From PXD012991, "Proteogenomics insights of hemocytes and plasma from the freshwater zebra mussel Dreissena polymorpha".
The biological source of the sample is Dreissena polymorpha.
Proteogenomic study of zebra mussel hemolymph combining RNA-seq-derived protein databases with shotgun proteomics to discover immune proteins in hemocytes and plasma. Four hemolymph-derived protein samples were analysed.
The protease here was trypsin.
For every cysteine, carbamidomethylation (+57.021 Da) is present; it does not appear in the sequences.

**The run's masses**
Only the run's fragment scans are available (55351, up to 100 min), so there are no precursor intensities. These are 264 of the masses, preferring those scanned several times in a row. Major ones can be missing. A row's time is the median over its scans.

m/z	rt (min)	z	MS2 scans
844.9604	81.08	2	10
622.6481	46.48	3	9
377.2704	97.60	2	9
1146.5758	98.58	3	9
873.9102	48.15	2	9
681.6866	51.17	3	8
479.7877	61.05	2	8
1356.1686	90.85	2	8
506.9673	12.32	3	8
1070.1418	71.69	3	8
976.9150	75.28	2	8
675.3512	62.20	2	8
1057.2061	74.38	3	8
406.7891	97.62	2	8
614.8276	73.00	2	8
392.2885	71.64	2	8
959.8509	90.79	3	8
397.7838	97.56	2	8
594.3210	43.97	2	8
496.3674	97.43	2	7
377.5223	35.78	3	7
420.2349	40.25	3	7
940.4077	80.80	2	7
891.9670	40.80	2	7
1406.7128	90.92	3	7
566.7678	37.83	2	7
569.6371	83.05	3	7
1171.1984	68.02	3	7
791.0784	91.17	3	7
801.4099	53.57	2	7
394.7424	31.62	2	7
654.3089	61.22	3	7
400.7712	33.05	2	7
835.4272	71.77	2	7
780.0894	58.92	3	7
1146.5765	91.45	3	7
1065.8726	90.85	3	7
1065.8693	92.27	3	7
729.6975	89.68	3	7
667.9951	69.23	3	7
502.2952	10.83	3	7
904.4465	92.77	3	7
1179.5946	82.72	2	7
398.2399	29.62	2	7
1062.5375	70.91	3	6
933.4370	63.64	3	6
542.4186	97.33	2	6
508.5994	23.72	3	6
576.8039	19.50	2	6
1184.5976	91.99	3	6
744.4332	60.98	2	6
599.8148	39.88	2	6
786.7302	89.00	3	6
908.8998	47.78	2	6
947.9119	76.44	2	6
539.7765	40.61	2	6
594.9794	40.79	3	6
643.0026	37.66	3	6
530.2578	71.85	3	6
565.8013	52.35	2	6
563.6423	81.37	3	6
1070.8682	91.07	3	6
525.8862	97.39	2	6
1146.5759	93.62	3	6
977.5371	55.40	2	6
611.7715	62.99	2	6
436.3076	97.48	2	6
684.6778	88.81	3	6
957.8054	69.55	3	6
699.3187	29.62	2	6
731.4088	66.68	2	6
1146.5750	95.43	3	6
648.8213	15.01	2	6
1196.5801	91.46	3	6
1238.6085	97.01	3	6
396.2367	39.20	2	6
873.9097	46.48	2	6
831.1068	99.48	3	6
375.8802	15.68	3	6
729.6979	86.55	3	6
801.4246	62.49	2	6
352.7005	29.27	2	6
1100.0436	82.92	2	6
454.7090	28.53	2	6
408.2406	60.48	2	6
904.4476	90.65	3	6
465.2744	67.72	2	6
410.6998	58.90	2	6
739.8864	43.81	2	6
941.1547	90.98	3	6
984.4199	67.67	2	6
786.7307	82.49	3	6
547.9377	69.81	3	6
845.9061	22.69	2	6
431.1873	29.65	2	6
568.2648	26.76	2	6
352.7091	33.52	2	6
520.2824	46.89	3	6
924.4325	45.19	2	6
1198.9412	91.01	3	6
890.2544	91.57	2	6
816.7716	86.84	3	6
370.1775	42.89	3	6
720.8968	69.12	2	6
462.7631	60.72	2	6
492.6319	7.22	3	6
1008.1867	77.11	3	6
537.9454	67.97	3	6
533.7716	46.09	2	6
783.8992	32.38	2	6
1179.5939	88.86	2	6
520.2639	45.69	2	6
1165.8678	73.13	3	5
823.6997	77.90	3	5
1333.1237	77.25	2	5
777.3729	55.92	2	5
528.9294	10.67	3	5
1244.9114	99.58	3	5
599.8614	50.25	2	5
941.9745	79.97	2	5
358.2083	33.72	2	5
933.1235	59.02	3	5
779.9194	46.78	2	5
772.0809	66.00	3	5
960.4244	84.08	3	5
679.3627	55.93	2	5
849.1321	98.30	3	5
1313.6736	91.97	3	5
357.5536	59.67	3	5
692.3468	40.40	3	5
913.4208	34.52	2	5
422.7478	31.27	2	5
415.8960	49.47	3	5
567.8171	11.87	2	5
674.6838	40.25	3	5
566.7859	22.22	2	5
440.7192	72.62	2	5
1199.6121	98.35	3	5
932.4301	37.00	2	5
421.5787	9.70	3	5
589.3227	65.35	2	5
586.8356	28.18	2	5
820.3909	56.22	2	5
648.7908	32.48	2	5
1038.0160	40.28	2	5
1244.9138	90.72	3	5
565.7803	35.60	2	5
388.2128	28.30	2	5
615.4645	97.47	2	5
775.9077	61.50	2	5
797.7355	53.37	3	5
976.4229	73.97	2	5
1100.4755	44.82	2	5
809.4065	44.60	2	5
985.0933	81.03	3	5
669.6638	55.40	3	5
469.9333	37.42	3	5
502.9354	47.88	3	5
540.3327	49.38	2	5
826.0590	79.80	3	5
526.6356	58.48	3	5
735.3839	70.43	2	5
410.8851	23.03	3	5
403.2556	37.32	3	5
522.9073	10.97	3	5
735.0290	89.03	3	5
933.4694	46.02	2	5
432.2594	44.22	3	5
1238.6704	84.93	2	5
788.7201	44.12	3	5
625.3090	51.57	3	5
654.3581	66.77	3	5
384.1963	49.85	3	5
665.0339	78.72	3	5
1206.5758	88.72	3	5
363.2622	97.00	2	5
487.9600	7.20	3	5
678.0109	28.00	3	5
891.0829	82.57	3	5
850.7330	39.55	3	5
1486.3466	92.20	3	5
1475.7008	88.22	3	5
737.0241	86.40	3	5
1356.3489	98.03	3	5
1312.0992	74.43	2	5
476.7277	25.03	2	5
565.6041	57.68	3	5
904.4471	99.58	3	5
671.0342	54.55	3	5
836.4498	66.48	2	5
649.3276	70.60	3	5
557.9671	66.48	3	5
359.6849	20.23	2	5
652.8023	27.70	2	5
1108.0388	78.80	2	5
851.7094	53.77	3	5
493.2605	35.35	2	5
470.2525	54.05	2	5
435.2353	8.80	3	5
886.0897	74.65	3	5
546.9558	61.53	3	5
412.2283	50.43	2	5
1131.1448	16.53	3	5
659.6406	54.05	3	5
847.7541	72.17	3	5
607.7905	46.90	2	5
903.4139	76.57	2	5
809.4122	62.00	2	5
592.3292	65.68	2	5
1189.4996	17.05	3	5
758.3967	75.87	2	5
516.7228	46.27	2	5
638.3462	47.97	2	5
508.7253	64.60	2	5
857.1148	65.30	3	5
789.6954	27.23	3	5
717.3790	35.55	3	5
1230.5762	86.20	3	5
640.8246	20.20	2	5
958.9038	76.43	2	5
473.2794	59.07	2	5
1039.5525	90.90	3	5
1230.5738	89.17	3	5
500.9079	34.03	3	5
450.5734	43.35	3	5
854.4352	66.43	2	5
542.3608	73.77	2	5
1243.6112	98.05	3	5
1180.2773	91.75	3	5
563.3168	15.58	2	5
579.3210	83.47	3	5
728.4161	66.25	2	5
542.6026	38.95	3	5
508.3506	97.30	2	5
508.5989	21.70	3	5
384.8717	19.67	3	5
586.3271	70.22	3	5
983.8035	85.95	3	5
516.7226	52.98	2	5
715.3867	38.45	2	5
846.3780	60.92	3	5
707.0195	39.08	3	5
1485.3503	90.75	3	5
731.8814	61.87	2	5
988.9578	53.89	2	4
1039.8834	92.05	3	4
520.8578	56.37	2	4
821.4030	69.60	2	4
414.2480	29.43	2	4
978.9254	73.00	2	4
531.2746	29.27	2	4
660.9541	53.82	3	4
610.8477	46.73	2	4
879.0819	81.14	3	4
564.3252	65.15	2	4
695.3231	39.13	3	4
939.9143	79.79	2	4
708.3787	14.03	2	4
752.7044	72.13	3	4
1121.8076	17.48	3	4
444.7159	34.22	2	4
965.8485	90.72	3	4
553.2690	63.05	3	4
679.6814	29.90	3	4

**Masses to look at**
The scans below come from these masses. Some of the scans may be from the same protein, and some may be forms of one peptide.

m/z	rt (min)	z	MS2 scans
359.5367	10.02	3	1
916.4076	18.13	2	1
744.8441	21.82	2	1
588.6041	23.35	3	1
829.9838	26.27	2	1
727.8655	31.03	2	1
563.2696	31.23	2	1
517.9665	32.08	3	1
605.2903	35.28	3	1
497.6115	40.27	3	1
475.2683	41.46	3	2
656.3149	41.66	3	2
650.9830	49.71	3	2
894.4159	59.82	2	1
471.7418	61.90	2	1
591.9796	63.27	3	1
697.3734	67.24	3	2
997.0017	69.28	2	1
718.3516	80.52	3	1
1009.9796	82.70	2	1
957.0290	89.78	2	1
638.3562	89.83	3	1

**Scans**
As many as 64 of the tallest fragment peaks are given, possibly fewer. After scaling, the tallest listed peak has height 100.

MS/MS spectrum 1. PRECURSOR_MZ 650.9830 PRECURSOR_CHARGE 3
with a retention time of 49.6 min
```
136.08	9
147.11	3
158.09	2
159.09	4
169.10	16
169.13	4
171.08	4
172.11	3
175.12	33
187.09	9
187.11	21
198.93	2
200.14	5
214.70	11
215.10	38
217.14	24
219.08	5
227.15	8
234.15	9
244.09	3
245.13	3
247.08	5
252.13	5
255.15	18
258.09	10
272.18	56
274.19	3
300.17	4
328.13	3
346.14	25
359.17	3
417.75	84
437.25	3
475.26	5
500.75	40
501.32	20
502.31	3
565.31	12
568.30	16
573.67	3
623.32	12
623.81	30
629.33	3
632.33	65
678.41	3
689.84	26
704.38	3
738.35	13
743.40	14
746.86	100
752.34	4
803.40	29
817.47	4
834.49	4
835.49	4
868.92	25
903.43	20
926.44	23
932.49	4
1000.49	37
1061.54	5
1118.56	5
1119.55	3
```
Ranked matches: {"VDMINDQGEDIRGAYVR": 0.99}
Source protein: glutathione transferase (DPMN_049577, A0A9D4CEL0)
Identified fragments:
136.08: immonium Y
158.09: y1-17
175.12: y1
187.11: a2
215.10: b2
217.14: MI-28 internal
219.08: DM-28 internal
244.09: DQ internal
245.13: MI internal
247.08: DM internal
274.19: y2
328.13: b3-18
346.14: b3
359.17: MIN internal
417.75: y7(2+)
437.25: y3
475.26: y8(2+)
565.31: y5
568.30: y10(2+)
623.32: y11-18(2+)
623.81: y11-17(2+)
632.33: y11(2+)
689.84: y12(2+)
704.38: y6-17
738.35: y13-17(2+)
746.86: y13(2+)
803.40: y14(2+)
817.47: y7-17
834.49: y7
835.49: y7 M+1
868.92: y15(2+)
926.44: y16(2+)
932.49: y8-17
1061.54: y9-17
1118.56: y10-17

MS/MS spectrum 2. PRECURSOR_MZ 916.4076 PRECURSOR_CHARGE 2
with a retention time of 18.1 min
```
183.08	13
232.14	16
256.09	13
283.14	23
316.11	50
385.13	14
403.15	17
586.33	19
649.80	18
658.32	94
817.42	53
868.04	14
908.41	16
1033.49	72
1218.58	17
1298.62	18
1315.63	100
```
Ranked matches: {"[Acetyl]-SADSNPGQSEGSSPEKGR": 0.90}
Source protein: MIF4G domain-containing protein (DPMN_091574, A0A9D4R036)
Identified fragments:
183.08: b2-18
232.14: y2
283.14: PGQ internal
316.11: b3
385.13: b4-18
403.15: b4
586.33: y5
658.32: y13(2+)
817.42: y8
1033.49: y10
1218.58: y12
1315.63: y13

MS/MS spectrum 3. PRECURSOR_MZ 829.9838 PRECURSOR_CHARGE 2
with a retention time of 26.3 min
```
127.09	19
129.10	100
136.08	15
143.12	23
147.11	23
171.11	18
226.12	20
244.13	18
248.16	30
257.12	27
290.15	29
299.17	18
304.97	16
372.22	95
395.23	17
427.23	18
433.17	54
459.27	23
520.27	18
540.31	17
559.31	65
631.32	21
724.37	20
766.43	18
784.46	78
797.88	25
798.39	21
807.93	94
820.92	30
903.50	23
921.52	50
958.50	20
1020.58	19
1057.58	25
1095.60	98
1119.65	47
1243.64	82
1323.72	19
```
Ranked matches: {"AVQQIVVHPKPVSEK": 0.99}
Source protein: Uncharacterized protein (DPMN_125413, A0A9D4GY80)
Identified fragments:
129.10: y1-18
143.12: a2
147.11: y1
171.11: b2
299.17: b3
427.23: b4
559.31: y5
784.46: y7
903.50: y8-18
921.52: y8
1020.58: y9
1119.65: y10

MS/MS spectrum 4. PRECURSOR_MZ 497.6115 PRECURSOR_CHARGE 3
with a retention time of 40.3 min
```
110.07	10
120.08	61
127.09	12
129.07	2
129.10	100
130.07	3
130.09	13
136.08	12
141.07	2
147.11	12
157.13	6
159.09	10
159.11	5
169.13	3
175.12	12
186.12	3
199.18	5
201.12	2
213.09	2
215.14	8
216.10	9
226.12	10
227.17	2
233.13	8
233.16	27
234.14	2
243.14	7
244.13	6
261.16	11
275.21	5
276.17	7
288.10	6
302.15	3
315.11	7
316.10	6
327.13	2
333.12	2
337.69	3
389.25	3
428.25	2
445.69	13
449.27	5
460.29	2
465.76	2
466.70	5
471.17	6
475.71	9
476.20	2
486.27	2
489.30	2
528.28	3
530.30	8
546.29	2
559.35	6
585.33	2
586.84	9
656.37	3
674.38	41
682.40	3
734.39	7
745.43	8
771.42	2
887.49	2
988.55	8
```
Ranked matches: {"LFIETNVPQSSKK": 0.99}
Source protein: Nucleolar protein 56 (DPMN_168281, A0A9D4IVS5)
Identified fragments:
120.08: immonium F
129.10: y1-18
130.09: y1-17
147.11: y1
233.16: a2
261.16: b2
275.21: y2
337.69: y6(2+)
449.27: y4
486.27: y9-17(2+)
528.28: PQSSK internal
656.37: y6-18
674.38: y6
887.49: y8
988.55: y9

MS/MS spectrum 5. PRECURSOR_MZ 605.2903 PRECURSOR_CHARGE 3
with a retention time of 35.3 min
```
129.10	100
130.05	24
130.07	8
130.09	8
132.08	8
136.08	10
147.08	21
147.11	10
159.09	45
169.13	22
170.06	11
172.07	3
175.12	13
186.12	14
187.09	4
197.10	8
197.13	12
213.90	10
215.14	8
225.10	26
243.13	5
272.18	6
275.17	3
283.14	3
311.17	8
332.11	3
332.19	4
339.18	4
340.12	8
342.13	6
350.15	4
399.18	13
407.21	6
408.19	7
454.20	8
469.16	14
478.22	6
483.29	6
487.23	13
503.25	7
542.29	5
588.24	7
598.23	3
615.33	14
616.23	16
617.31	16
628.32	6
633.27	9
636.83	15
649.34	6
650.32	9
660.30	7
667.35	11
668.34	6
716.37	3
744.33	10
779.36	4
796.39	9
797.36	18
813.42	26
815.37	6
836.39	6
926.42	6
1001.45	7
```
Ranked matches: {"HSDEFKAWPVNGNGKQ": 0.99}
Source protein: glutathione transferase (DPMN_049577, A0A9D4CEL0)
Identified fragments:
130.05: y1-17
147.08: y1
159.09: immonium W
169.13: PV-28 internal
172.07: NG internal
186.12: GK internal
197.10: a2
197.13: PV internal
225.10: b2
275.17: y2
311.17: PVN internal
332.11: SDE internal
332.19: y3
340.12: b3
399.18: b7-18(2+)
407.21: y8(2+)
408.19: b7(2+)
469.16: b4
503.25: y5
588.24: a5
598.23: b5-18
616.23: b5
617.31: y6
716.37: y7
744.33: b6
796.39: y8-17
797.36: b7-18
813.42: y8
815.37: b7
1001.45: b8

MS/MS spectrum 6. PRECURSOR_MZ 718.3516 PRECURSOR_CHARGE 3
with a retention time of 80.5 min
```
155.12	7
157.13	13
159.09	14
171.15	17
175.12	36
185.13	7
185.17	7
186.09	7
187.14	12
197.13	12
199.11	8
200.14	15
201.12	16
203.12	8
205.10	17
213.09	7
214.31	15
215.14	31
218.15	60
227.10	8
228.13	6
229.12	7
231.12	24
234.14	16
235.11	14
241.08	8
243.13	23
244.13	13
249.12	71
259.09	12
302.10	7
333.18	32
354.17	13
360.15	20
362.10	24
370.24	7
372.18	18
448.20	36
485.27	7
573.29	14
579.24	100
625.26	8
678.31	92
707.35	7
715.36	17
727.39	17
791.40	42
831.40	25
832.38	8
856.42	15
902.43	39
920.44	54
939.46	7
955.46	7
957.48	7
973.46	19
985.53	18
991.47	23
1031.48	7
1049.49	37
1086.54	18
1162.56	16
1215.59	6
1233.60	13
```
Ranked matches: {"EFTEDKVAALEELVMDDAK": 0.99}
Source protein: Nucleolar protein 56 (DPMN_168281, A0A9D4IVS5)
Identified fragments:
157.13: AL-28 internal
185.13: AL internal
200.14: y2-18
201.12: y2-17
203.12: VM-28 internal
215.14: LE-28 internal
218.15: y2
231.12: VM internal
243.13: LE internal
244.13: DK internal
249.12: a2
302.10: DDA internal
333.18: y3
354.17: LEE-18 internal
360.15: b3-18
362.10: MDD internal
370.24: KVAA internal
372.18: LEE internal
448.20: y4
579.24: y5
678.31: y6
791.40: y7
831.40: b7-18
902.43: b8-18
920.44: b8
973.46: b9-18
991.47: b9
1031.48: y9-18
1049.49: y9
1086.54: b10-18
1162.56: y10
1215.59: b11-18
1233.60: b11

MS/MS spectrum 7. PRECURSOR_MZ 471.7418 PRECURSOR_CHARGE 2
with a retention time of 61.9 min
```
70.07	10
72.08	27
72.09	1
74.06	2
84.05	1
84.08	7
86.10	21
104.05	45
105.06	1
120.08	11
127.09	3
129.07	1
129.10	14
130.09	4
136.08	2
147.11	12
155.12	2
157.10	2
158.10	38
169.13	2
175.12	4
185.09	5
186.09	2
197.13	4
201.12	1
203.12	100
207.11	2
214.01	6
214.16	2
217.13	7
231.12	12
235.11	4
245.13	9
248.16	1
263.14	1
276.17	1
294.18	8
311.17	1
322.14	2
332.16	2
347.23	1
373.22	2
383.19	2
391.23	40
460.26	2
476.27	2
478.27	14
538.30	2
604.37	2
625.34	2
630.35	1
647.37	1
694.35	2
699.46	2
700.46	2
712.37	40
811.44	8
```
Ranked matches: {"MVSFSPFK": 0.99}
Source protein: Nucleolar protein 56 (DPMN_168281, A0A9D4IVS5)
Identified fragments:
70.07: immonium P
72.08: immonium V
84.08: immonium K-17
104.05: immonium M
105.06: immonium M M+1
120.08: immonium F
129.10: y1-18
130.09: y1-17
147.11: y1
157.10: SP-28 internal
185.09: SP internal
186.09: SP internal M+1
203.12: a2
207.11: SF-28 internal
217.13: PF-28 internal
231.12: b2
235.11: SF internal
245.13: PF internal
276.17: y2-18
294.18: y2
322.14: SFS internal
332.16: FSP internal
373.22: y3-18
391.23: y3
460.26: y4-18
478.27: y4
625.34: y5
694.35: y6-18
712.37: y6
811.44: y7

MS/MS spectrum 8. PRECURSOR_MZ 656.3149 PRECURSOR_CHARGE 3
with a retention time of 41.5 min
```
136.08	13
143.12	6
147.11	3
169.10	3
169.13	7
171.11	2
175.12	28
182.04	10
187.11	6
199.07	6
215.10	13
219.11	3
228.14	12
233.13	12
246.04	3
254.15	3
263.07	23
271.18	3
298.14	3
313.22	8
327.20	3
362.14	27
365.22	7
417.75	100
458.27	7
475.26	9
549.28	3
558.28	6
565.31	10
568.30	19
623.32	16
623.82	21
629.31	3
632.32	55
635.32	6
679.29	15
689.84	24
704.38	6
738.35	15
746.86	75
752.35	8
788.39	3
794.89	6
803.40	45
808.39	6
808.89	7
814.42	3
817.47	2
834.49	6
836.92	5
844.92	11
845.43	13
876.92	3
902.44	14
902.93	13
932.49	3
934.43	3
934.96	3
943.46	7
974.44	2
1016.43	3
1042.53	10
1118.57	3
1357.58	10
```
Compared with scan 1, the neutral mass is about 16.00 Da heavier. The peaks in common include that scan's y7, y7(2+), y8(2+), y10(2+), y11(2+), y12(2+), y13(2+) and y14(2+). Moved by the same mass, divided by the ion's charge: scan 1's b3 to 362.14, y15(2+) to 876.92, y16(2+) to 934.43.
Ranked matches: {"VDM[Oxidation]INDQGEDIRGAYVR": 0.99}
Source protein: glutathione transferase (DPMN_049577, A0A9D4CEL0)
Identified fragments:
136.08: immonium Y
175.12: y1
187.11: a2
215.10: b2
228.14: IN internal
263.07: DM[Oxidation] internal
298.14: b3-64
362.14: b3
417.75: y7(2+)
475.26: y8(2+)
565.31: y5
568.30: y10(2+)
623.32: y11-18(2+)
623.82: y11-18(2+) M+1
632.32: y11(2+)
689.84: y12(2+)
704.38: y6-17
746.86: y13(2+)
794.89: y14-17(2+)
803.40: y14(2+)
817.47: y7-17
834.49: y7
844.92: y15-64(2+)
845.43: y15-64(2+) M+1
876.92: y15(2+)
932.49: y8-17
934.43: y16(2+)
1118.57: y10-17

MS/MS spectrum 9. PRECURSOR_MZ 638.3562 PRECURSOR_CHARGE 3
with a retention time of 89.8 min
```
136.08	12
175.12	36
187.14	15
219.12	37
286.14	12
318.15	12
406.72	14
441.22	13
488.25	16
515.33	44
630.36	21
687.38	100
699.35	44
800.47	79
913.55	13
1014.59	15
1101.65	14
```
Ranked matches: {"M[Oxidation]VAVAPNLSTLIGDLVGAR": 0.99}
Source protein: Nucleolar protein 56 (DPMN_168281, A0A9D4IVS5)
Identified fragments:
175.12: y1
219.12: a2
318.15: b3
488.25: b5
515.33: y5
630.36: y6
687.38: y7
699.35: b7
800.47: y8
913.55: y9
1014.59: y10

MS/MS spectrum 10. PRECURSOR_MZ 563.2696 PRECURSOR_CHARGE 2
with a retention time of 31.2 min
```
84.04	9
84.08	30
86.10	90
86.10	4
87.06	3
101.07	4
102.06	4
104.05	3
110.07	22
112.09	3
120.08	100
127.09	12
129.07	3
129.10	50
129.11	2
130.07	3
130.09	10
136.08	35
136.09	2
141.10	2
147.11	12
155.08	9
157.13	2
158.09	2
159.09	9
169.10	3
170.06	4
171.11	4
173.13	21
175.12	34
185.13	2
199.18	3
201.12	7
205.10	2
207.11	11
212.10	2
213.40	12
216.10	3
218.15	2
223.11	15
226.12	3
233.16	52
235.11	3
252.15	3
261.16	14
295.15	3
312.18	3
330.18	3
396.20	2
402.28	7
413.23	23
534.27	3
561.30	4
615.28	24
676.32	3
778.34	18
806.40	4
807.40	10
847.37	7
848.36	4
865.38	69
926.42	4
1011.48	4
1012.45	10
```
Ranked matches: {"LFSYSDTHR": 0.99}
Source protein: Catalase (DPMN_042143, A0A9D4HWP6)
Identified fragments:
86.10: immonium L/I
110.07: immonium H
112.09: immonium R-17
120.08: immonium F
129.11: immonium R
136.08: immonium Y
158.09: y1-17
175.12: y1
207.11: FS-28 internal
233.16: a2
235.11: FS internal
261.16: b2
295.15: y2-17
312.18: y2
330.18: b3-18
396.20: y3-17
413.23: y3
615.28: y5
778.34: y6
847.37: y7-18
848.36: y7-17
865.38: y7
1012.45: y8

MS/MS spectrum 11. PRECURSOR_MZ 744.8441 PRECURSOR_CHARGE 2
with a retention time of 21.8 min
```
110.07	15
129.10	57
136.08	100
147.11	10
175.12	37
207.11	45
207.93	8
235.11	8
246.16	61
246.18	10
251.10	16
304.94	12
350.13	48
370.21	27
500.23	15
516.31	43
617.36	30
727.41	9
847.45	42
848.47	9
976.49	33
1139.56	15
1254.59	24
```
Ranked matches: {"YADYETETPSGKK": 0.99}
Source protein: Uncharacterized protein (DPMN_125413, A0A9D4GY80)
Identified fragments:
129.10: y1-18
136.08: immonium Y
147.11: y1
207.11: a2
235.11: b2
350.13: b3
370.21: PSGK internal
516.31: y5
617.36: y6
847.45: y8
976.49: y9
1139.56: y10
1254.59: y11

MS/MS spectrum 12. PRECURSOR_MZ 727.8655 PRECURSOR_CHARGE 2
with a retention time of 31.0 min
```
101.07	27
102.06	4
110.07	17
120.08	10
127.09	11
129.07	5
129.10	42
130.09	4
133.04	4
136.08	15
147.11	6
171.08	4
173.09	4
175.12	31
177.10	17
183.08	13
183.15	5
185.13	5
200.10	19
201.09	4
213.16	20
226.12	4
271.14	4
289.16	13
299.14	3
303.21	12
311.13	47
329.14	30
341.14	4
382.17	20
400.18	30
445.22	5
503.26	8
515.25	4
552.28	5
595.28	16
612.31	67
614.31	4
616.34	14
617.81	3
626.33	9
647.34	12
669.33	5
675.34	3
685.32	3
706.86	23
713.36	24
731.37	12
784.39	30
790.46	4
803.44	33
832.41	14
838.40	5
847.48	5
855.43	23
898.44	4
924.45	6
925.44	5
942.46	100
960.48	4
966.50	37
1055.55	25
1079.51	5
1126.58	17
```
Ranked matches: {"EAQAISAATPPENR": 0.99}
Source protein: Uncharacterized protein (DPMN_125413, A0A9D4GY80)
Identified fragments:
101.07: immonium Q
102.06: a1
173.09: a2
175.12: y1
183.08: b2-18
185.13: AI internal
200.10: AQ internal
201.09: b2
271.14: AQA internal
289.16: y2
311.13: b3-18
329.14: b3
341.14: PEN internal
382.17: b4-18
400.18: b4
515.25: y4
595.28: y5-17
612.31: y5
713.36: y6
784.39: y7
838.40: y8-17
855.43: y8
924.45: y9-18
925.44: y9-17
942.46: y9
1055.55: y10
1126.58: y11

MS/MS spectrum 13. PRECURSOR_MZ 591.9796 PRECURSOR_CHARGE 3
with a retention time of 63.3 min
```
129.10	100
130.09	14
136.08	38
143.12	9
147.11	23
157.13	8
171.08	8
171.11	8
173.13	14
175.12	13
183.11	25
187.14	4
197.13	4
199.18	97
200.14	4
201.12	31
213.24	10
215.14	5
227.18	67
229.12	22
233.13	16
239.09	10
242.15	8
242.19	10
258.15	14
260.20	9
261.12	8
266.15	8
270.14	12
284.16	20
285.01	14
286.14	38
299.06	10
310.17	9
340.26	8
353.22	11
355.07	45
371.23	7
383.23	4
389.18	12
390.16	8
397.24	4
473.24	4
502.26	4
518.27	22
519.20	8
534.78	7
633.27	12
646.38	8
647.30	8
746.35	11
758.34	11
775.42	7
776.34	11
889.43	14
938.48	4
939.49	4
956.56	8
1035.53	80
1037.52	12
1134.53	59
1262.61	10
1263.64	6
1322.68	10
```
Ranked matches: {"LDGLIKPYQLCYYK": 0.99}
Source protein: Uncharacterized protein (DPMN_125413, A0A9D4GY80)
Identified fragments:
129.10: y1-18
130.09: y1-17
136.08: immonium Y
147.11: y1
201.12: a2
229.12: b2
258.15: a3
286.14: b3
310.17: y2
389.18: PYQ internal
473.24: y3
502.26: PYQL internal
633.27: y4
746.35: y5
1134.53: y8
1262.61: y9
Probably co-isolated: LLIISTVPYEEKEIK [z=3] - b2 227.18, y2 260.20, b3 340.26, y5 646.38, y6 775.42, y7 938.48, y8 1035.53, y11 1322.68

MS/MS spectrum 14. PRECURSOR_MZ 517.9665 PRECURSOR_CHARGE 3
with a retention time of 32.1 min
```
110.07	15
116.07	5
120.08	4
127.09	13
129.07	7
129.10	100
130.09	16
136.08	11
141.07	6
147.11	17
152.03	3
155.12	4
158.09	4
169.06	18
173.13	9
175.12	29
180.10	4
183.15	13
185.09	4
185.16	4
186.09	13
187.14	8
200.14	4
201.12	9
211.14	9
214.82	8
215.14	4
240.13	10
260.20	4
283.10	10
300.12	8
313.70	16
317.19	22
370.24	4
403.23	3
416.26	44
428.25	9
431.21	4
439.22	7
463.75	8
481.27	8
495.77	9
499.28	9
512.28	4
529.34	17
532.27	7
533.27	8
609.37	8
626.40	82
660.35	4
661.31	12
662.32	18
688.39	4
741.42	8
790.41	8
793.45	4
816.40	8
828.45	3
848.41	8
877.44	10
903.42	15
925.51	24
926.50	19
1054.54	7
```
Ranked matches: {"KAGLKEPSDPLVAAR": 0.99}
Source protein: glutathione transferase (DPMN_049577, A0A9D4CEL0)
Identified fragments:
120.08: b3-18(2+)
129.07: AG internal
158.09: y1-17
175.12: y1
183.15: PL-28 internal
185.09: PS internal
200.14: b2
211.14: PL internal
240.13: b3-17
300.12: PSD internal
313.70: y6(2+)
317.19: y3
370.24: b4
416.26: y4
428.25: GLKE internal
463.75: b9(2+)
512.28: b10(2+)
529.34: y5
609.37: b6-18
626.40: y6
741.42: y7
793.45: b8-18
828.45: y8
925.51: y9
926.50: b9
1054.54: y10

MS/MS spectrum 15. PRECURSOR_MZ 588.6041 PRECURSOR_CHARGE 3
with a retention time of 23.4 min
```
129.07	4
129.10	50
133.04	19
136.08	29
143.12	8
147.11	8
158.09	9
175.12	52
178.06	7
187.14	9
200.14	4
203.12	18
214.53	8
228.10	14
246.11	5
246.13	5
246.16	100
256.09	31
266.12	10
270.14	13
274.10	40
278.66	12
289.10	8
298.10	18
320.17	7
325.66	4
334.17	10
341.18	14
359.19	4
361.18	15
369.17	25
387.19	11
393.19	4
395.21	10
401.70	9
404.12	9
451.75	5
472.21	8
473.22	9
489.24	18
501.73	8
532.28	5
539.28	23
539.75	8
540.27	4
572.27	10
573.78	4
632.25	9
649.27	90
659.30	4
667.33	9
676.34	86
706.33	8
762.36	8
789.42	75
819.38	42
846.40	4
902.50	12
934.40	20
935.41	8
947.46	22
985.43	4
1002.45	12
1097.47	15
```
Ranked matches: {"KLCHQYDGICQDAR": 0.99}
Source protein: Uncharacterized protein (DPMN_071989, A0A9D4BW61)
Identified fragments:
133.04: immonium C(cam)
136.08: immonium Y
158.09: y1-17
175.12: y1
246.16: y2
266.12: HQ internal
270.14: b4(2+)
289.10: CQ internal
298.10: CH internal
325.66: b5-17(2+)
334.17: b5(2+)
361.18: y3
404.12: CQD internal
472.21: y4-17
473.22: b7(2+)
489.24: y4
501.73: b8(2+)
539.28: b4
632.25: y5-17
649.27: y5
667.33: b5
762.36: y6
819.38: y7
934.40: y8
1002.45: b8
1097.47: y9

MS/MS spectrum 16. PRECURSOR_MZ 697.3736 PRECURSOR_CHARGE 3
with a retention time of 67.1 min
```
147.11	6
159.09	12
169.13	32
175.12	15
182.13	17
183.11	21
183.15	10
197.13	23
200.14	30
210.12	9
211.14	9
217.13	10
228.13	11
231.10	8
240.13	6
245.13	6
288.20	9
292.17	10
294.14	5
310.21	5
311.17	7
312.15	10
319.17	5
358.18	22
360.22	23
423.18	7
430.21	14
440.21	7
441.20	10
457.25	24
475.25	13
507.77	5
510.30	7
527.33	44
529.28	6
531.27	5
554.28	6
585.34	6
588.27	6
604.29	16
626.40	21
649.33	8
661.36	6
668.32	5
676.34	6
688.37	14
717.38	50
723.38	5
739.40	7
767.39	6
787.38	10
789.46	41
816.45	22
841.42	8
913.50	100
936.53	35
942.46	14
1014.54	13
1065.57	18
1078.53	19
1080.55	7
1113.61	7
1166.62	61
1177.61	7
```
Ranked matches: {"YKPLM[Oxidation]PFGQVPVIEDGGVK": 0.99}
Source protein: glutathione transferase (DPMN_049577, A0A9D4CEL0)
Identified fragments:
147.11: y1
292.17: b2
310.21: PVI internal
358.18: PLM[Oxidation] internal
360.22: y4
430.21: PFGQ internal
457.25: y9(2+)
475.25: y5
529.28: PFGQV internal
554.28: PVIED internal
585.34: b5-64
604.29: y6
649.33: b5
717.38: y7
816.45: y8
913.50: y9
1014.54: b9-64
1078.53: b9
1113.61: b10-64
1177.61: b10

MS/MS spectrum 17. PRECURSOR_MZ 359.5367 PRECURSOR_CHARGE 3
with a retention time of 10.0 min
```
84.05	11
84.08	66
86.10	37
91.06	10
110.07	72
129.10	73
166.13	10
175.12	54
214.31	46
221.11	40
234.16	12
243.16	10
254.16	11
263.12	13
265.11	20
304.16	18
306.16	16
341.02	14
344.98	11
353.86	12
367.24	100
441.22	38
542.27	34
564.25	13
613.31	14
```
Ranked matches: {"RPLPATHER": 0.99}
Source protein: MIF4G domain-containing protein (DPMN_091574, A0A9D4R036)
Identified fragments:
84.05: immonium E-18
86.10: immonium L/I
110.07: immonium H
175.12: y1
221.11: y3(2+)
254.16: b2
304.16: y2
353.86: parent-17(3+)
367.24: b3
441.22: y3
542.27: y4
613.31: y5

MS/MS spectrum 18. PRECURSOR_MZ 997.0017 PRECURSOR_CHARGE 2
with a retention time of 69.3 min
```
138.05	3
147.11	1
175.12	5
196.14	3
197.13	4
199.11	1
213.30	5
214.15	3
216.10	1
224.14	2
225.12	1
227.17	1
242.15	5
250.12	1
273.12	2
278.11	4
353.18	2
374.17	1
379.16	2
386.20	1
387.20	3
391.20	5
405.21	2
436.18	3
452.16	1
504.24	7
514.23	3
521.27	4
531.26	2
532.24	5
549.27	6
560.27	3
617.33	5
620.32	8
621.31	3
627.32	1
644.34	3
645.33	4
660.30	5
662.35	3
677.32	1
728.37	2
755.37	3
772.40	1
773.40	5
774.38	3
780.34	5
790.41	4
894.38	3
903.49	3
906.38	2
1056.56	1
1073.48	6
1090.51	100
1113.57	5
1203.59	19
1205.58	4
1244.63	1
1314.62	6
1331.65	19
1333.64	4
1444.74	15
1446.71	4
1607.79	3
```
Ranked matches: {"LGTNYLQIPVNCPYNAR": 0.99}
Source protein: Catalase (DPMN_042143, A0A9D4HWP6)
Identified fragments:
175.12: y1
197.13: PV internal
214.15: LQ-28 internal
216.10: TN internal
242.15: LQ internal
250.12: NY-28 internal
273.12: GTN internal
278.11: NY internal
379.16: TNY internal
386.20: b4
391.20: NYL internal
405.21: YLQ internal
436.18: GTNY internal
521.27: a5
531.26: b5-18
532.24: b5-17
549.27: b5
620.32: y5
644.34: b6-18
645.33: b6-17
662.35: b6
772.40: b7-18
780.34: y6
790.41: b7
894.38: y7
903.49: b8
1073.48: y9-17
1090.51: y9
1203.59: y10
1314.62: y11-17
1331.65: y11
1444.74: y12
1607.79: y13

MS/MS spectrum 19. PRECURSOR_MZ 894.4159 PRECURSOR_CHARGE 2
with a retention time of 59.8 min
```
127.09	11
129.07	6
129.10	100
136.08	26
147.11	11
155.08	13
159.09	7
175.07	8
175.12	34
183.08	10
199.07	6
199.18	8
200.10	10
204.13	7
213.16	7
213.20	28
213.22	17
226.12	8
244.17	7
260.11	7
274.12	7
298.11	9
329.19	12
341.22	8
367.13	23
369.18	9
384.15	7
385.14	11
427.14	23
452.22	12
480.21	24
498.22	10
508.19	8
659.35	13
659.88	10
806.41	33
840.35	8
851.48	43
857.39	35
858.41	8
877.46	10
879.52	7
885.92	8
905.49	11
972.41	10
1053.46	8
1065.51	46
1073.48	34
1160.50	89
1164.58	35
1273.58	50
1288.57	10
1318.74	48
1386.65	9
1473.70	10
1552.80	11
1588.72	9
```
Ranked matches: {"QADSLLSTDSGFNNYR": 0.99}
Source protein: Uncharacterized protein (DPMN_170386, A0A9D4DXR4)
Identified fragments:
136.08: immonium Y
175.12: y1
183.08: b2-17
200.10: b2
298.11: b3-17
384.15: b4-18
385.14: b4-17
498.22: b5-17
857.39: y7
972.41: y8
1073.48: y9
1160.50: y10
1273.58: y11
1386.65: y12
1473.70: y13
1588.72: y14

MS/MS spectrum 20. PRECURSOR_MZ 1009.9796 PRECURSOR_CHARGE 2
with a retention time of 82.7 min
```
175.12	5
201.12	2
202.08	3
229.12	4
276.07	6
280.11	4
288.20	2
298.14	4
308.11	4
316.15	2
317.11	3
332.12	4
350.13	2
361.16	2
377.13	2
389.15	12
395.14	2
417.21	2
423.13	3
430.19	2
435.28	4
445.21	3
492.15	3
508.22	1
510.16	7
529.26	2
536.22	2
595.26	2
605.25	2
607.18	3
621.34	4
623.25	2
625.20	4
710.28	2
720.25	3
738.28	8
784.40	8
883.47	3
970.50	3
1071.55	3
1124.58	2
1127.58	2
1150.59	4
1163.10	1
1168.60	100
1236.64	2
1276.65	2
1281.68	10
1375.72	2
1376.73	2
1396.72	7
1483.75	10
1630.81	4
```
Ranked matches: {"IDCFSDIPTSVYGEFLR": 0.99}
Source protein: Nucleolar protein 56 (DPMN_168281, A0A9D4IVS5)
Identified fragments:
175.12: y1
201.12: a2
229.12: b2
276.07: DC internal
280.11: CF-28 internal
288.20: y2
298.14: SDI-18 internal
308.11: CF internal
316.15: SDI internal
332.12: FSD-18 internal
350.13: FSD internal
361.16: a3
377.13: CFS-18 internal
389.15: b3
395.14: CFS internal
423.13: DCF internal
435.28: y3
508.22: a4
510.16: DCFS internal
536.22: b4
595.26: a5
605.25: b5-18
621.34: y5
623.25: b5
710.28: a6
738.28: b6
784.40: y6
883.47: y7
970.50: y8
1071.55: y9
1150.59: y10-18
1168.60: y10
1281.68: y11
1396.72: y12
1483.75: y13
1630.81: y14

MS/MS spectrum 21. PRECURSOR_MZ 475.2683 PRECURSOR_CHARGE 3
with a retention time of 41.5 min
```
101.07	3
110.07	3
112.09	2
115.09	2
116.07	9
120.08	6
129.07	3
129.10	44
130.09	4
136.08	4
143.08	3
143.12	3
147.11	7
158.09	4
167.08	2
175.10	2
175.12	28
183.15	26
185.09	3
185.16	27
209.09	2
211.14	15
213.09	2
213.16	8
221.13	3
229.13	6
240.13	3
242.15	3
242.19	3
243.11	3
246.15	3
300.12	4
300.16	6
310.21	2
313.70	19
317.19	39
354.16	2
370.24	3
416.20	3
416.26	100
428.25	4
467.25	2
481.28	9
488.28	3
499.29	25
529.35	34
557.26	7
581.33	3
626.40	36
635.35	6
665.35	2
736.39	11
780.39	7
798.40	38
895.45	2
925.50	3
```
Relative to scan 14, the neutral mass is about 128.09 Da lighter. The peaks in common include that scan's y1, y3, y4, y5, y6, y6(2+) and y9. Moved by the same mass: that scan's b4 to 242.15 (b3 here), b9 to 798.40 (b8 here).
Ranked matches: {"AGLKEPSDPLVAAR": 0.99}
Source protein: glutathione transferase (DPMN_049577, A0A9D4CEL0)
Identified fragments:
101.07: a2
112.09: immonium R-17
115.09: AA-28 internal
129.07: b2
143.08: AA internal
158.09: y1-17
167.08: PS-18 internal
175.12: y1
183.15: PL-28 internal
185.09: PS internal
185.16: LV-28 internal
211.14: PL internal
213.09: DP internal
213.16: LV internal
229.13: y2-17
242.15: b3
242.19: LK internal
246.15: y2
300.12: PSD internal
300.16: y3-17
310.21: PLV internal
313.70: y6(2+)
317.19: y3
370.24: b4
416.26: y4
428.25: GLKE internal
481.28: b5-18
499.29: b5
529.35: y5
626.40: y6
665.35: b7-18
780.39: b8-18
798.40: b8
895.45: b9
925.50: y9

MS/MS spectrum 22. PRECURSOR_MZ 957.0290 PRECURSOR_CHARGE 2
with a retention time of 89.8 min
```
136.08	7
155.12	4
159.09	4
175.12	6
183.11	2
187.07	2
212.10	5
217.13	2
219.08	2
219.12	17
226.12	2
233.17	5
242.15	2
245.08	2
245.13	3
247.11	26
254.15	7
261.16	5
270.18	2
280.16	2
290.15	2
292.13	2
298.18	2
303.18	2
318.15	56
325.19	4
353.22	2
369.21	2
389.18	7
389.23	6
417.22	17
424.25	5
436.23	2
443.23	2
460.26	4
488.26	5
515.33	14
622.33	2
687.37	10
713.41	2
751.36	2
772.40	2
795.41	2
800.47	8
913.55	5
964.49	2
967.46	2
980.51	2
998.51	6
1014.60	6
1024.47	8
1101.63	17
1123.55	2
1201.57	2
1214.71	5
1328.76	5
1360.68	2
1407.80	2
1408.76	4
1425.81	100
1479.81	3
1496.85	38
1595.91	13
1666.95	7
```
The same neutral mass as scan 9, at another charge and at about the same time. Shared peaks include scan 9's b3, b5, y1, y5, y7, y8, y9 and y10.
Ranked matches: {"M[Oxidation]VAVAPNLSTLIGDLVGAR": 0.99}
Source protein: Nucleolar protein 56 (DPMN_168281, A0A9D4IVS5)
Identified fragments:
175.12: y1
183.11: b2-64
212.10: PN internal
219.12: a2
242.15: AVA internal
247.11: b2
254.15: b3-64
270.18: VAV internal
290.15: a3
303.18: y3
318.15: b3
325.19: PNL internal
353.22: b4-64
417.22: b4
424.25: b5-64
460.26: a5
488.26: b5
515.33: y5
687.37: y7
713.41: y14(2+)
795.41: b8-17
800.47: y8
913.55: y9
1014.60: y10
1101.63: y11
1214.71: y12
1328.76: y13
1407.80: y14-18
1408.76: y14-17
1425.81: y14
1479.81: y15-17
1496.85: y15
1595.91: y16
1666.95: y17

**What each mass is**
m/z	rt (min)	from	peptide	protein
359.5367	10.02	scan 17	RPLPATHER	MIF4G domain-containing protein (A0A9D4R036)
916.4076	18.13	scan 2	[Acetyl]-SADSNPGQSEGSSPEKGR	MIF4G domain-containing protein (A0A9D4R036)
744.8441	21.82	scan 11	YADYETETPSGKK	Uncharacterized protein (A0A9D4GY80)
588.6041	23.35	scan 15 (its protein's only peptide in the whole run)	KLCHQYDGICQDAR	Uncharacterized protein (A0A9D4BW61) (rests on one peptide)
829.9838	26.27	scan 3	AVQQIVVHPKPVSEK	Uncharacterized protein (A0A9D4GY80)
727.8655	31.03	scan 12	EAQAISAATPPENR	Uncharacterized protein (A0A9D4GY80)
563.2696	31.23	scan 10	LFSYSDTHR	Catalase (A0A9D4HWP6)
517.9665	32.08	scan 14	KAGLKEPSDPLVAAR	glutathione transferase (A0A9D4CEL0)
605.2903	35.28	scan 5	HSDEFKAWPVNGNGKQ	glutathione transferase (A0A9D4CEL0)
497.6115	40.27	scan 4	LFIETNVPQSSKK	Nucleolar protein 56 (A0A9D4IVS5)
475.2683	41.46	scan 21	AGLKEPSDPLVAAR	glutathione transferase (A0A9D4CEL0)
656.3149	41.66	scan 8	VDM[Oxidation]INDQGEDIRGAYVR	glutathione transferase (A0A9D4CEL0)
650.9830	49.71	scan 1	VDMINDQGEDIRGAYVR	glutathione transferase (A0A9D4CEL0)
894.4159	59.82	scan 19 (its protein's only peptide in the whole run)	QADSLLSTDSGFNNYR	Uncharacterized protein (A0A9D4DXR4) (rests on one peptide)
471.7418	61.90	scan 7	MVSFSPFK	Nucleolar protein 56 (A0A9D4IVS5)
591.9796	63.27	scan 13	LDGLIKPYQLCYYK	Uncharacterized protein (A0A9D4GY80)
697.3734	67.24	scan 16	YKPLM[Oxidation]PFGQVPVIEDGGVK	glutathione transferase (A0A9D4CEL0)
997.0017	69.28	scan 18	LGTNYLQIPVNCPYNAR	Catalase (A0A9D4HWP6)
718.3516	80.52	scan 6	EFTEDKVAALEELVMDDAK	Nucleolar protein 56 (A0A9D4IVS5)
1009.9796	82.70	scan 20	IDCFSDIPTSVYGEFLR	Nucleolar protein 56 (A0A9D4IVS5)
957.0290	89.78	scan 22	M[Oxidation]VAVAPNLSTLIGDLVGAR	Nucleolar protein 56 (A0A9D4IVS5)
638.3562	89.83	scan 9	M[Oxidation]VAVAPNLSTLIGDLVGAR	Nucleolar protein 56 (A0A9D4IVS5)

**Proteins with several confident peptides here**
- Scans 1, 5, 8, 14, 16 and 21: 5 peptides of glutathione transferase (DPMN_049577, A0A9D4CEL0). These scans cover residues 209-227, 241-272 and 358-373 of its 373 residues.
- Scans 2 and 17: 2 peptides of MIF4G domain-containing protein (DPMN_091574, A0A9D4R036). These scans cover residues 2-19 and 23-31 of its 461 residues.
- Scans 3, 11, 12 and 13: 4 peptides of Uncharacterized protein (DPMN_125413, A0A9D4GY80). These scans cover residues 263-275, 350-363, 712-725 and 837-851 of its 1196 residues.
- Scans 4, 6, 7, 9, 20 and 22: 5 peptides of Nucleolar protein 56 (DPMN_168281, A0A9D4IVS5). These scans cover residues 49-56, 79-91, 225-243, 292-310 and 385-401 of its 538 residues.
- Scans 10 and 18: 2 peptides of Catalase (DPMN_042143, A0A9D4HWP6). These scans cover residues 352-360 and 363-379 of its 510 residues.